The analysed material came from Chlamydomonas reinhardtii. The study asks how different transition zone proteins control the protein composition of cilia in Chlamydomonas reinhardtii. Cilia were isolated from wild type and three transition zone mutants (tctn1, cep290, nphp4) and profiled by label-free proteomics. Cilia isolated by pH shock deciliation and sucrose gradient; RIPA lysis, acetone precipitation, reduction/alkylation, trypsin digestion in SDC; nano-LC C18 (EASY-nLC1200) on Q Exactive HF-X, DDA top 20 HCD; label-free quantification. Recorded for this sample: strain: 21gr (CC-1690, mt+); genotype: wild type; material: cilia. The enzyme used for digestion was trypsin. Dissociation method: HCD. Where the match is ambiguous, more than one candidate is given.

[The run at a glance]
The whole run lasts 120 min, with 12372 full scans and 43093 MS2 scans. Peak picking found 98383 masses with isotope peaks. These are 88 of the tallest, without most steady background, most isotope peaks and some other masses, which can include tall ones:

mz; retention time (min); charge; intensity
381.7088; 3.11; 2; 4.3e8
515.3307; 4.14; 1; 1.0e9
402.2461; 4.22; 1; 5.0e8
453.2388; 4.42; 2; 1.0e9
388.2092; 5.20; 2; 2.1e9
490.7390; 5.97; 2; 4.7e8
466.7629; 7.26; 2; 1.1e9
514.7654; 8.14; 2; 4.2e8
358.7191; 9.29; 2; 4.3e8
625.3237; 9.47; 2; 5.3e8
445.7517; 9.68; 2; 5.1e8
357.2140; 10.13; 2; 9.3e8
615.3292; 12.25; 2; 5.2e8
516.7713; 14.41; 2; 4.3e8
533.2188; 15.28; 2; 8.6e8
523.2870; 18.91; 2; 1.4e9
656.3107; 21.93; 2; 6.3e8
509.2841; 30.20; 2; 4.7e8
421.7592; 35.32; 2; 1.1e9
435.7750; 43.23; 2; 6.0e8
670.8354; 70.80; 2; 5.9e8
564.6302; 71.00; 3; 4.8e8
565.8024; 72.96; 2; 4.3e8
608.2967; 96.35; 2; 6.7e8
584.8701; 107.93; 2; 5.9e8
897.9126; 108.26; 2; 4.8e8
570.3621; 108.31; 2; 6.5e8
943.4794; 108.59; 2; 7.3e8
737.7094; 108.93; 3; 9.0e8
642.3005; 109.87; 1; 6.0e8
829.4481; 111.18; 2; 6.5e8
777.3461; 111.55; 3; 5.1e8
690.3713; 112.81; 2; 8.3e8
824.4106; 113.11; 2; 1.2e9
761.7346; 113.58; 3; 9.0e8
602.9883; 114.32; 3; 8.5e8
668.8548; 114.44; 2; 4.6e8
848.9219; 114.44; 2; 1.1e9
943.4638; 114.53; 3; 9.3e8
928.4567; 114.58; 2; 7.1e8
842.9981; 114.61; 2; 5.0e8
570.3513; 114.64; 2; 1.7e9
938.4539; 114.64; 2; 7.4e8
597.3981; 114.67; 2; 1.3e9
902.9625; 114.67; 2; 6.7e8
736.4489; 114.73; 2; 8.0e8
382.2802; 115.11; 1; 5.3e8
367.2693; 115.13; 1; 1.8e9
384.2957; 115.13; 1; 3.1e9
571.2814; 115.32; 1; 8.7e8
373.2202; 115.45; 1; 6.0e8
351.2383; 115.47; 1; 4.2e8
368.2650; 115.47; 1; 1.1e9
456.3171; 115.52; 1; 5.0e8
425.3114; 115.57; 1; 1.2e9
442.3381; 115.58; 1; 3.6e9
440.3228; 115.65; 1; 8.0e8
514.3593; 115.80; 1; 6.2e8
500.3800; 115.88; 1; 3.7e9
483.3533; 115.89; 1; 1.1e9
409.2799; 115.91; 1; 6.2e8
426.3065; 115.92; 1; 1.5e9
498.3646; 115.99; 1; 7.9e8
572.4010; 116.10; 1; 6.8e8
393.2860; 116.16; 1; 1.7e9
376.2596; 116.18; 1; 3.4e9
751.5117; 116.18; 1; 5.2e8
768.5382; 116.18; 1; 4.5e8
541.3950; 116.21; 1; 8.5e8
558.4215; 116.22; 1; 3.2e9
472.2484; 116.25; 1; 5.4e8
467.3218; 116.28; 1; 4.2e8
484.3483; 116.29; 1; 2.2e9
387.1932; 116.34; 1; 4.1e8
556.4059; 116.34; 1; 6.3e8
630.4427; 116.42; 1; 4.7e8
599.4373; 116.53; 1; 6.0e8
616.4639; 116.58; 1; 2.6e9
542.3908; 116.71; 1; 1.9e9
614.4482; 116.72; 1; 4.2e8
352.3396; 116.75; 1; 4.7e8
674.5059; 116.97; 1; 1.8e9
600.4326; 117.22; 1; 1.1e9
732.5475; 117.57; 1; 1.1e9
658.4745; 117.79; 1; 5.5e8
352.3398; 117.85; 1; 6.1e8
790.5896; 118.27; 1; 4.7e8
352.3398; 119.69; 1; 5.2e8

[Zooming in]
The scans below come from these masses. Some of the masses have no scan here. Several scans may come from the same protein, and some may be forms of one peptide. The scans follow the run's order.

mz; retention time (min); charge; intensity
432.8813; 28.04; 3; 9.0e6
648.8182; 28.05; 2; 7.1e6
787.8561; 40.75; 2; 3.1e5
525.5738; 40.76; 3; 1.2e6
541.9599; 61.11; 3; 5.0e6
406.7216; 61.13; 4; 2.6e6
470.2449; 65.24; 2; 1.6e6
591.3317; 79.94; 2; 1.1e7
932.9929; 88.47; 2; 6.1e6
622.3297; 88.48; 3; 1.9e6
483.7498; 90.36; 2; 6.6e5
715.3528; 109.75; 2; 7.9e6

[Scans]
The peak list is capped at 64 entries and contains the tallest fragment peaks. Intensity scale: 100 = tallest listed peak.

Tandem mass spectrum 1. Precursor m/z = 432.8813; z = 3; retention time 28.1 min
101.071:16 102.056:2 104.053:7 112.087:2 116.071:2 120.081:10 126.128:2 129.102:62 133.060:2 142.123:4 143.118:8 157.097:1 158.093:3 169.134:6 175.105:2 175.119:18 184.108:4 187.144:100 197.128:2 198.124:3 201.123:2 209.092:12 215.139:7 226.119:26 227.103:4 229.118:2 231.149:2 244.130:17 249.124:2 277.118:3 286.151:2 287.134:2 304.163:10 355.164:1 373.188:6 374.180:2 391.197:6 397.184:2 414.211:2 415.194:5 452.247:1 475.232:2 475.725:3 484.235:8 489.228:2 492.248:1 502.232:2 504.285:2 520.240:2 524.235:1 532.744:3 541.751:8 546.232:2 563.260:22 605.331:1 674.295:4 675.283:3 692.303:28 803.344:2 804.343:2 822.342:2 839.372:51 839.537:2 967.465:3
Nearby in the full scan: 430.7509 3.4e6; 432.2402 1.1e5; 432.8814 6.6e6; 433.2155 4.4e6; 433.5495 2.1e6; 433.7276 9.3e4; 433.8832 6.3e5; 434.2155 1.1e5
Leading candidate: TLDKFEMQER, 99%
Peak labels:
m/z 187.144: a2
m/z 839.372: y6
m/z 692.303: y5
m/z 563.260: y4
m/z 175.119: y1
m/z 244.130: internal-DK
m/z 101.071: Q immonium
m/z 120.081: F immonium
m/z 304.163: y2
m/z 484.235: y7++
m/z 541.751: y8++
m/z 215.139: b2
m/z 104.053: M immonium
m/z 391.197: internal-DKF
m/z 415.194: y3-NH3
m/z 674.295: y5-H2O
m/z 532.744: y8-H2O++
m/z 277.118: internal-FE
m/z 158.093: y1-NH3
m/z 475.725: y7-NH3++
m/z 675.283: y5-NH3
m/z 967.465: y7
m/z 822.342: y6-NH3
m/z 249.124: internal-FE-CO
m/z 201.123: internal-LD-CO
m/z 414.211: y3-H2O
m/z 286.151: y2-H2O
m/z 287.134: y2-NH3
m/z 520.240: internal-DKFE
m/z 102.056: E immonium
m/z 546.232: y4-NH3
m/z 112.087: R-NH3 immonium
m/z 197.128: b2-H2O
m/z 504.285: internal-LDKF
m/z 229.118: internal-LD
m/z 475.232: y7-H2O++
m/z 605.331: b5

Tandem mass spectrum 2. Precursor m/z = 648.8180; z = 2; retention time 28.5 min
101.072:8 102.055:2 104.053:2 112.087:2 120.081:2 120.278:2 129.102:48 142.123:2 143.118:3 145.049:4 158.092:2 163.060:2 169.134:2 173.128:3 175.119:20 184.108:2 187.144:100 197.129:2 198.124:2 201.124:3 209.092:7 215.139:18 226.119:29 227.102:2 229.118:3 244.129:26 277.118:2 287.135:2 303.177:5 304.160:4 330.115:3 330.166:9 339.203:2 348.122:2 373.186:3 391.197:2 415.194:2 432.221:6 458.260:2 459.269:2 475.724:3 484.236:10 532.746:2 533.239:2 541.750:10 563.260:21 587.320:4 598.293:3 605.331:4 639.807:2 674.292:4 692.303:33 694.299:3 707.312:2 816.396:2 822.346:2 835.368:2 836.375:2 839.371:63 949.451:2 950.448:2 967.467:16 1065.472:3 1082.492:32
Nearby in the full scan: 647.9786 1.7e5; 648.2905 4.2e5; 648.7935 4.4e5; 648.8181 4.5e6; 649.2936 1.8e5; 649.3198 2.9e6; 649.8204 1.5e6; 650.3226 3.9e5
Same neutral mass as scan 1, at another charge and at about the same time. The peaks in common include that scan's y1, y2, y4, y5, y6, y7, y7++ and y8++.
Leading candidate: TLDKFEMQER, 99%
Peak labels:
m/z 187.144: a2
m/z 839.371: y6
m/z 692.303: y5
m/z 1082.492: y8
m/z 244.129: internal-DK
m/z 563.260: y4
m/z 175.119: y1
m/z 215.139: b2
m/z 967.467: y7
m/z 541.750: y8++
m/z 484.236: y7++
m/z 330.166: b3
m/z 101.072: Q immonium
m/z 432.221: y3
m/z 587.320: b5-H2O
m/z 605.331: b5
m/z 304.160: y2
m/z 674.292: y5-H2O
m/z 201.124: internal-LD-CO
m/z 229.118: internal-LD
m/z 598.293: y9++
m/z 475.724: y7-NH3++
m/z 1065.472: y8-NH3
m/z 120.081: F immonium
m/z 950.448: y7-NH3
m/z 158.092: y1-NH3
m/z 533.239: y8-NH3++
m/z 277.118: internal-FE
m/z 822.346: y6-NH3
m/z 415.194: y3-NH3
m/z 639.807: p-H2O++
m/z 287.135: y2-NH3
m/z 104.053: M immonium
m/z 458.260: b4
m/z 112.087: R-NH3 immonium
m/z 102.055: E immonium
m/z 391.197: internal-DKF
m/z 532.746: y8-H2O++
m/z 197.129: b2-H2O
m/z 949.451: y7-H2O

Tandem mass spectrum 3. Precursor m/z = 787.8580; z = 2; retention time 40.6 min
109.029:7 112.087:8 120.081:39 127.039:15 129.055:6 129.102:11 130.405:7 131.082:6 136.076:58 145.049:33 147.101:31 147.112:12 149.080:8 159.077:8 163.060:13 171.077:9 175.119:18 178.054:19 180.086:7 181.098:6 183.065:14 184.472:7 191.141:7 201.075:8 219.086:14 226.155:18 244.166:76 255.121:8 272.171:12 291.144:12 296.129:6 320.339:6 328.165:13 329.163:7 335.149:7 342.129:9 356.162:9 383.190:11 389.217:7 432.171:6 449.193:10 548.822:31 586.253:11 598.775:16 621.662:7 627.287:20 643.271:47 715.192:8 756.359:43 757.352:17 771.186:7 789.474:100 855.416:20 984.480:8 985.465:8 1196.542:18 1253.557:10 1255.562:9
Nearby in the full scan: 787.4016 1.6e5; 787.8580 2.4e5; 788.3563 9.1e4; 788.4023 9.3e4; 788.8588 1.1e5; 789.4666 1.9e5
Leading candidate: TGYGPDEVLGHNC(cam)R, 99%
Peak labels:
m/z 136.076: Y immonium
m/z 643.271: y5
m/z 756.359: y6
m/z 855.416: y7
m/z 627.287: y11++
m/z 175.119: y1
m/z 1196.542: y10
m/z 598.775: y10++
m/z 586.253: y4
m/z 449.193: y3
m/z 1253.557: y11
m/z 342.129: internal-PDE
m/z 159.077: b2
m/z 984.480: y8
m/z 112.087: R-NH3 immonium
m/z 335.149: y2
m/z 432.171: y3-NH3
m/z 131.082: a2

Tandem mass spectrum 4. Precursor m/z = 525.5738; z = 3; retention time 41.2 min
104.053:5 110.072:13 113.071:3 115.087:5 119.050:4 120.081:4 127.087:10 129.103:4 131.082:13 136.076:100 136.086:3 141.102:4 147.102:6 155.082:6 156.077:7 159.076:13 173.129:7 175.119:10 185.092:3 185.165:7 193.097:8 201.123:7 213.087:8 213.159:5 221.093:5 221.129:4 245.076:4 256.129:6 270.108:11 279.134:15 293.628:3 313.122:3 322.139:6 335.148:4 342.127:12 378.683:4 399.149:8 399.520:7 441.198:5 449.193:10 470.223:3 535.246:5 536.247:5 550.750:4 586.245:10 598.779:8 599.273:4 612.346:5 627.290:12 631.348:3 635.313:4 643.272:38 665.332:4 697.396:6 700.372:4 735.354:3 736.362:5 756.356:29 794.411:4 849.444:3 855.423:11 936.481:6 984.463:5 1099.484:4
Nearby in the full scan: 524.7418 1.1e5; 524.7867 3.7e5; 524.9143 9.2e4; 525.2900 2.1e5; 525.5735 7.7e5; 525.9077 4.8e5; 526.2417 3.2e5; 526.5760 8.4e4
The same neutral mass as scan 3, in a different charge state. Shared peaks include scan 3's y3, y4, y5, y6, y7, y8, y10++ and y11++.
Leading candidate: TGYGPDEVLGHNC(cam)R, 99%
Peak labels:
m/z 136.076: Y immonium
m/z 643.272: y5
m/z 756.356: y6
m/z 159.076: b2
m/z 131.082: a2
m/z 110.072: H immonium
m/z 627.290: y11++
m/z 342.127: internal-PDE
m/z 855.423: y7
m/z 270.108: internal-GPD
m/z 449.193: y3
m/z 586.245: y4
m/z 127.087: internal-GP-CO
m/z 175.119: y1
m/z 598.779: y10++
m/z 399.149: internal-GPDE
m/z 213.087: internal-PD
m/z 193.097: internal-GY-CO
m/z 185.165: internal-VL-CO
m/z 322.139: b3
m/z 155.082: internal-GP
m/z 213.159: internal-VL
m/z 441.198: internal-PDEV
m/z 984.463: y8
m/z 221.093: internal-GY
m/z 378.683: y6++
m/z 1099.484: y9
m/z 335.148: y2
m/z 245.076: internal-DE
m/z 185.092: internal-PD-CO
m/z 293.628: y4++

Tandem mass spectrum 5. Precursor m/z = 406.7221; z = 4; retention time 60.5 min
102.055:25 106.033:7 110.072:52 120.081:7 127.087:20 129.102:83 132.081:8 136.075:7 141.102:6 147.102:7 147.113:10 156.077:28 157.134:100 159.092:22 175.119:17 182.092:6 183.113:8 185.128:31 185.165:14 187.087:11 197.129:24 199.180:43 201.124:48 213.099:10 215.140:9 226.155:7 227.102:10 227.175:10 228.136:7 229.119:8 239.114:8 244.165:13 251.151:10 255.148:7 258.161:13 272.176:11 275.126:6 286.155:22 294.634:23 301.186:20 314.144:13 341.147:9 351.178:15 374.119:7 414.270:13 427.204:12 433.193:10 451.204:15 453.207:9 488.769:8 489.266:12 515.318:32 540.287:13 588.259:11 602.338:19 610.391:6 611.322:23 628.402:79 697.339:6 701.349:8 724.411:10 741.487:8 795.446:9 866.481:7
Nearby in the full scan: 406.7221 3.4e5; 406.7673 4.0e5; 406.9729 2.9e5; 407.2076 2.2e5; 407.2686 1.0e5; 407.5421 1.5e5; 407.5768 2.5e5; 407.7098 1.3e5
Leading candidate: DLKPENILLHHTGH, 99%
Peak labels:
m/z 110.072: H immonium
m/z 201.124: a2
m/z 156.077: y1
m/z 102.055: E immonium
m/z 294.634: y5++
m/z 451.204: y4
m/z 351.178: y6++
m/z 314.144: y3
m/z 588.259: y5
m/z 213.099: y2
m/z 433.193: y4-H2O
m/z 341.147: internal-PEN
m/z 701.349: y6
m/z 229.119: b2
m/z 697.339: b6

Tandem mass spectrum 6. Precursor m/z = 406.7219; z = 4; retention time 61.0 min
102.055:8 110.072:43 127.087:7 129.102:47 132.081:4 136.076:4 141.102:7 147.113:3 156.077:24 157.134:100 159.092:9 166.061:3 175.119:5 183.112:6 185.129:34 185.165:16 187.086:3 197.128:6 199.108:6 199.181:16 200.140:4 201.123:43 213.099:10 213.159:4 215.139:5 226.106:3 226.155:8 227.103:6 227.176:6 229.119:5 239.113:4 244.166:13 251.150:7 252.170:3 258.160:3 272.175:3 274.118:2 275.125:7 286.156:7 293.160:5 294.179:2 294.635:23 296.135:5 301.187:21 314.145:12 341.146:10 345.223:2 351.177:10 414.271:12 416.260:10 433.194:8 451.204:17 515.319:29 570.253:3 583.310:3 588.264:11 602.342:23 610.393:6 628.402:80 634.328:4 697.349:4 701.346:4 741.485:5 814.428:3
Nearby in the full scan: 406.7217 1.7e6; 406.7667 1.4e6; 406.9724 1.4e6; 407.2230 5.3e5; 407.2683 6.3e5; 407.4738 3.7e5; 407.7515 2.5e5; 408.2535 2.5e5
The same precursor as scan 5. Shared peaks include that scan's y1, y2, y3, y4, y5, y5++, y6 and y6++.
Leading candidate: DLKPENILLHHTGH, 99%
Peak labels:
m/z 110.072: H immonium
m/z 201.123: a2
m/z 156.077: y1
m/z 294.635: y5++
m/z 451.204: y4
m/z 314.145: y3
m/z 588.264: y5
m/z 351.177: y6++
m/z 341.146: internal-PEN
m/z 213.099: y2
m/z 433.194: y4-H2O
m/z 102.055: E immonium
m/z 296.135: y3-H2O
m/z 229.119: b2
m/z 697.349: b6
m/z 701.346: y6
m/z 634.328: y11++
m/z 226.106: y4++
m/z 583.310: b5
m/z 814.428: y7
m/z 570.253: y5-H2O

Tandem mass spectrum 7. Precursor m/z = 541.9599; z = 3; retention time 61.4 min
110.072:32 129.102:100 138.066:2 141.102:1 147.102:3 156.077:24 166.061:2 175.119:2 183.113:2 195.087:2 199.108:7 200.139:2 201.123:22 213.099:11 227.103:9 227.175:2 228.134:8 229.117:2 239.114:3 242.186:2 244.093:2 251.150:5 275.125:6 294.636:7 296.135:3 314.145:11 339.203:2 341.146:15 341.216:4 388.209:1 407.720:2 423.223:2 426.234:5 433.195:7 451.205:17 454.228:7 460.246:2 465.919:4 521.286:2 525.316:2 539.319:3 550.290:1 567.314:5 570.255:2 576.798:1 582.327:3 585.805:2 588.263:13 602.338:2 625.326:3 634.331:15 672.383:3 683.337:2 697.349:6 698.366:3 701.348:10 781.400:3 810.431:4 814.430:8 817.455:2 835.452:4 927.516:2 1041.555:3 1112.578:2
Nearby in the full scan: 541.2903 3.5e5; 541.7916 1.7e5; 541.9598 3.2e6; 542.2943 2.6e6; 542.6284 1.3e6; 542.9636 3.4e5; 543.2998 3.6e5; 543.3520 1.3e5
Same neutral mass as scan 6, in a different charge state and at about the same time. Shared peaks include scan 6's y2, y3, y4, y5, y5++, y6, y7 and y11++.
Leading candidate: DLKPENILLHHTGH, 99%
Peak labels:
m/z 110.072: H immonium
m/z 156.077: y1
m/z 201.123: a2
m/z 451.205: y4
m/z 341.146: internal-PEN
m/z 634.331: y11++
m/z 588.263: y5
m/z 314.145: y3
m/z 213.099: y2
m/z 701.348: y6
m/z 227.103: internal-PE
m/z 814.430: y7
m/z 228.134: internal-NI
m/z 454.228: internal-PENI
m/z 199.108: internal-PE-CO
m/z 294.636: y5++
m/z 433.195: y4-H2O
m/z 275.125: internal-HH
m/z 697.349: b6
m/z 251.150: internal-LH
m/z 567.314: internal-PENIL
m/z 341.216: internal-NIL
m/z 810.431: b7
m/z 465.919: y12+++
m/z 1041.555: y9
m/z 296.135: y3-H2O
m/z 239.114: internal-HT
m/z 625.326: y11-H2O++
m/z 229.117: b2
m/z 242.186: internal-LK
m/z 585.805: y10++
m/z 927.516: y8
m/z 521.286: y9++
m/z 570.255: y5-H2O
m/z 200.139: internal-NI-CO
m/z 423.223: y11+++
m/z 195.087: y2-H2O
m/z 339.203: b3-H2O
m/z 138.066: y1-H2O
m/z 683.337: y6-H2O
m/z 244.093: internal-EN
m/z 407.720: y7++
m/z 227.175: internal-IL
m/z 388.209: internal-LHH
m/z 576.798: y10-H2O++

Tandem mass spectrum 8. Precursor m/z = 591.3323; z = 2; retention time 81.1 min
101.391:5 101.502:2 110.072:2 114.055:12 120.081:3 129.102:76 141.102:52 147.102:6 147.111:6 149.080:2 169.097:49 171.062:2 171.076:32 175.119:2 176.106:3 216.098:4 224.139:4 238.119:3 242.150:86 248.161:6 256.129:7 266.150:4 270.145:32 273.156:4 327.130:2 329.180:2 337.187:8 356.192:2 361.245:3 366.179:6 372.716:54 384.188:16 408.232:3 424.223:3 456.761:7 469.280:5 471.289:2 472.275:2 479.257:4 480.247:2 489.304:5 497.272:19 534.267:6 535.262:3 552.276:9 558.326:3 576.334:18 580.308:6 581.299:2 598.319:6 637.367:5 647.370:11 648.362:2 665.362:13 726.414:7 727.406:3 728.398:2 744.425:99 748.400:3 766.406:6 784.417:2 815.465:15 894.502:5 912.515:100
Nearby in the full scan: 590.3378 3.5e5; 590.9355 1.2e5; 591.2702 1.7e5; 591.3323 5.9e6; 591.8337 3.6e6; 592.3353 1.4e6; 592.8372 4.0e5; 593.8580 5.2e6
Leading candidate: (ac)-AGVPAPASQLTK, 99%
Peak labels:
m/z 912.515: y9
m/z 744.425: y7
m/z 242.150: a3
m/z 129.102: y1-H2O
m/z 372.716: y7++
m/z 141.102: internal-PA-CO
m/z 169.097: internal-PA
m/z 270.145: b3
m/z 171.076: b2
m/z 497.272: internal-PASQL
m/z 576.334: y5
m/z 384.188: internal-PASQ
m/z 815.465: y8
m/z 114.055: b1
m/z 647.370: y6
m/z 552.276: internal-PAPASQ
m/z 337.187: internal-PAPA
m/z 726.414: y7-H2O
m/z 256.129: internal-PAS
m/z 456.761: y9++
m/z 598.319: internal-PASQLT
m/z 147.111: y1
m/z 248.161: y2
m/z 894.502: y9-H2O
m/z 489.304: y4
m/z 216.098: internal-SQ
m/z 266.150: internal-PAP
m/z 361.245: y3
m/z 238.119: internal-PAS-H2O
m/z 727.406: y7-NH3
m/z 408.232: y8++
m/z 558.326: y5-H2O
m/z 329.180: internal-SQL
m/z 472.275: y4-NH3
m/z 471.289: y4-H2O

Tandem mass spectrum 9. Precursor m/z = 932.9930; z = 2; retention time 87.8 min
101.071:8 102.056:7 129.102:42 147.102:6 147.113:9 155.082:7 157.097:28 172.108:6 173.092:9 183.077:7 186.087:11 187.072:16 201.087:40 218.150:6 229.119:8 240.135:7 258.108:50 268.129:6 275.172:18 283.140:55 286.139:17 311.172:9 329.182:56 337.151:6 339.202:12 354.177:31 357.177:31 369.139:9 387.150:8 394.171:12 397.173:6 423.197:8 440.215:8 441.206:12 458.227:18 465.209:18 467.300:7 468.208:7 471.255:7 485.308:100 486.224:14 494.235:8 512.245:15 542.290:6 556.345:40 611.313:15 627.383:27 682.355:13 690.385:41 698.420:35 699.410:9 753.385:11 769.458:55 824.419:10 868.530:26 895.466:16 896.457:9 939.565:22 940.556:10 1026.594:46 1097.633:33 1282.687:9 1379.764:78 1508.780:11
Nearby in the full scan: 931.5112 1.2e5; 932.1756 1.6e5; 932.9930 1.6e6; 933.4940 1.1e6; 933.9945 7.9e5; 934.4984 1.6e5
Leading candidate: AEGVEPGQASAVAAAAPLGAK, 99%
Peak labels:
m/z 485.308: y5
m/z 1379.764: y16
m/z 329.182: a4
m/z 283.140: internal-PGQ
m/z 769.458: y9
m/z 258.108: b3
m/z 1026.594: y12
m/z 129.102: y1-H2O
m/z 690.385: y16++
m/z 201.087: b2
m/z 556.345: y6
m/z 698.420: y8
m/z 1097.633: y13
m/z 354.177: internal-PGQA
m/z 357.177: b4
m/z 157.097: internal-GV
m/z 627.383: y7
m/z 868.530: y10
m/z 939.565: y11
m/z 458.227: a5
m/z 275.172: y3
m/z 286.139: internal-EGV
m/z 187.072: internal-EG
m/z 512.245: internal-PGQASA
m/z 486.224: b5
m/z 339.202: internal-APLG
m/z 186.087: internal-GQ
m/z 311.172: internal-AAAP
m/z 173.092: a2
m/z 147.113: y1
m/z 101.071: Q immonium
m/z 229.119: internal-VE
m/z 468.208: b5-H2O
m/z 183.077: b2-H2O
m/z 102.056: E immonium
m/z 240.135: internal-AAP
m/z 155.082: internal-PG
m/z 218.150: y2
m/z 268.129: internal-EGV-H2O

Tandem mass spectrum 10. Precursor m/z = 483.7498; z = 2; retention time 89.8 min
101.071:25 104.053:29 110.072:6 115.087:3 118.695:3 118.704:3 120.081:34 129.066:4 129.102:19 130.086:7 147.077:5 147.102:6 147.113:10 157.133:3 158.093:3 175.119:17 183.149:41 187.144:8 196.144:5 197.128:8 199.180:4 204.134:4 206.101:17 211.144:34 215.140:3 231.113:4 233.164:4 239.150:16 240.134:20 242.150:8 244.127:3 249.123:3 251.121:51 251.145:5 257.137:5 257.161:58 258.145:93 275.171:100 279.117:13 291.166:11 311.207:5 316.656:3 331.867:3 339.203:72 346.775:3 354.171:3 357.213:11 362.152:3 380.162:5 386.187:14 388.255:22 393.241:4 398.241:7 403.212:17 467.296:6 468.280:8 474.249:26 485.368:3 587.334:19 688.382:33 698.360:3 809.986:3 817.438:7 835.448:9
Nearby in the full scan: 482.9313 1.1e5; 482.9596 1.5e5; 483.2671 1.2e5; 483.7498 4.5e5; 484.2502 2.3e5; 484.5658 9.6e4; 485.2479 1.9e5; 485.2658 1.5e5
Leading candidate: MFTLAPMR, 99%
Peak labels:
m/z 251.121: a2
m/z 120.081: F immonium
m/z 688.382: y6
m/z 104.053: M immonium
m/z 474.249: y4
m/z 587.334: y5
m/z 403.212: y3
m/z 175.119: y1
m/z 386.187: y3-NH3
m/z 279.117: b2
m/z 835.448: y7
m/z 817.438: y7-H2O
m/z 380.162: b3
m/z 362.152: b3-H2O
m/z 158.093: y1-NH3

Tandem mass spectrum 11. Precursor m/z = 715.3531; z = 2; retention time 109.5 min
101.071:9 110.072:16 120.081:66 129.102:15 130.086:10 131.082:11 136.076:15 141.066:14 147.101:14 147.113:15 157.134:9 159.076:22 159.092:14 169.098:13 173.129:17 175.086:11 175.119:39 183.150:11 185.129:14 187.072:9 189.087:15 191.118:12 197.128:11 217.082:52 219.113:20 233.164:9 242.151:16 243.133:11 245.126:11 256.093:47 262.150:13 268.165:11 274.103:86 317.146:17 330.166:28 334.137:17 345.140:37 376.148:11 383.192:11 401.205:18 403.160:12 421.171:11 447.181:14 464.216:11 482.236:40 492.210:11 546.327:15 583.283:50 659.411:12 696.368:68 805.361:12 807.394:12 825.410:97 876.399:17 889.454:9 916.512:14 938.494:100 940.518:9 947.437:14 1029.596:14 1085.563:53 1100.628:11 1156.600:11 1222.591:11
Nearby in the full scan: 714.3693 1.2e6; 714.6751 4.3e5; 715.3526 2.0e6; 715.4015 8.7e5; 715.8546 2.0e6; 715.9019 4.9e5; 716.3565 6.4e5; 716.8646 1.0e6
Leading candidate: ASDAFLELTGYSR, 99%
Peak labels:
m/z 938.494: y8
m/z 825.410: y7
m/z 274.103: b3
m/z 696.368: y6
m/z 120.081: F immonium
m/z 1085.563: y9
m/z 583.283: y5
m/z 256.093: b3-H2O
m/z 482.236: y4
m/z 175.119: y1
m/z 345.140: b4
m/z 159.076: b2
m/z 219.113: internal-AF
m/z 401.205: internal-ELTG
m/z 334.137: internal-DAF
m/z 317.146: a4
m/z 136.076: Y immonium
m/z 141.066: b2-H2O
m/z 262.150: y2
m/z 191.118: internal-AF-CO
m/z 807.394: y7-H2O
m/z 421.171: internal-SDAF
m/z 1156.600: y10
m/z 243.133: internal-LE
m/z 492.210: b5
m/z 464.216: a5
m/z 245.126: y2-NH3
m/z 131.082: a2
m/z 187.072: internal-DA

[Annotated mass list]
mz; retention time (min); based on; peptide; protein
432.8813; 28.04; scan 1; TLDKFEMQER; PHOT
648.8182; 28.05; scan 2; TLDKFEMQER; PHOT
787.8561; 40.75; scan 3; TGYGPDEVLGHNC(cam)R; PHOT
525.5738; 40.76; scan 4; TGYGPDEVLGHNC(cam)R; PHOT
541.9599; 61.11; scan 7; DLKPENILLHHTGH; PHOT
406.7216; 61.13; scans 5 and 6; DLKPENILLHHTGH; PHOT
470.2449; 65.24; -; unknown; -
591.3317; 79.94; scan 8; (ac)-AGVPAPASQLTK; PHOT
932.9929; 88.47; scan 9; AEGVEPGQASAVAAAAPLGAK; PHOT
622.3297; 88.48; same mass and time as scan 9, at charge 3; AEGVEPGQASAVAAAAPLGAK; PHOT
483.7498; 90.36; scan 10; MFTLAPMR; PHOT
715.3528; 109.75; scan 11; ASDAFLELTGYSR; PHOT

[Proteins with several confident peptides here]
- Scans 1, 2, 3, 4, 5, 6, 7, 8, 9, 10 and 11: 7 peptides of Phototropin (PHOT, Q8LPD9). These scans cover residues 2-13, 45-58, 167-187, 230-242, 293-300, 434-443 and 529-542 of its 749 residues.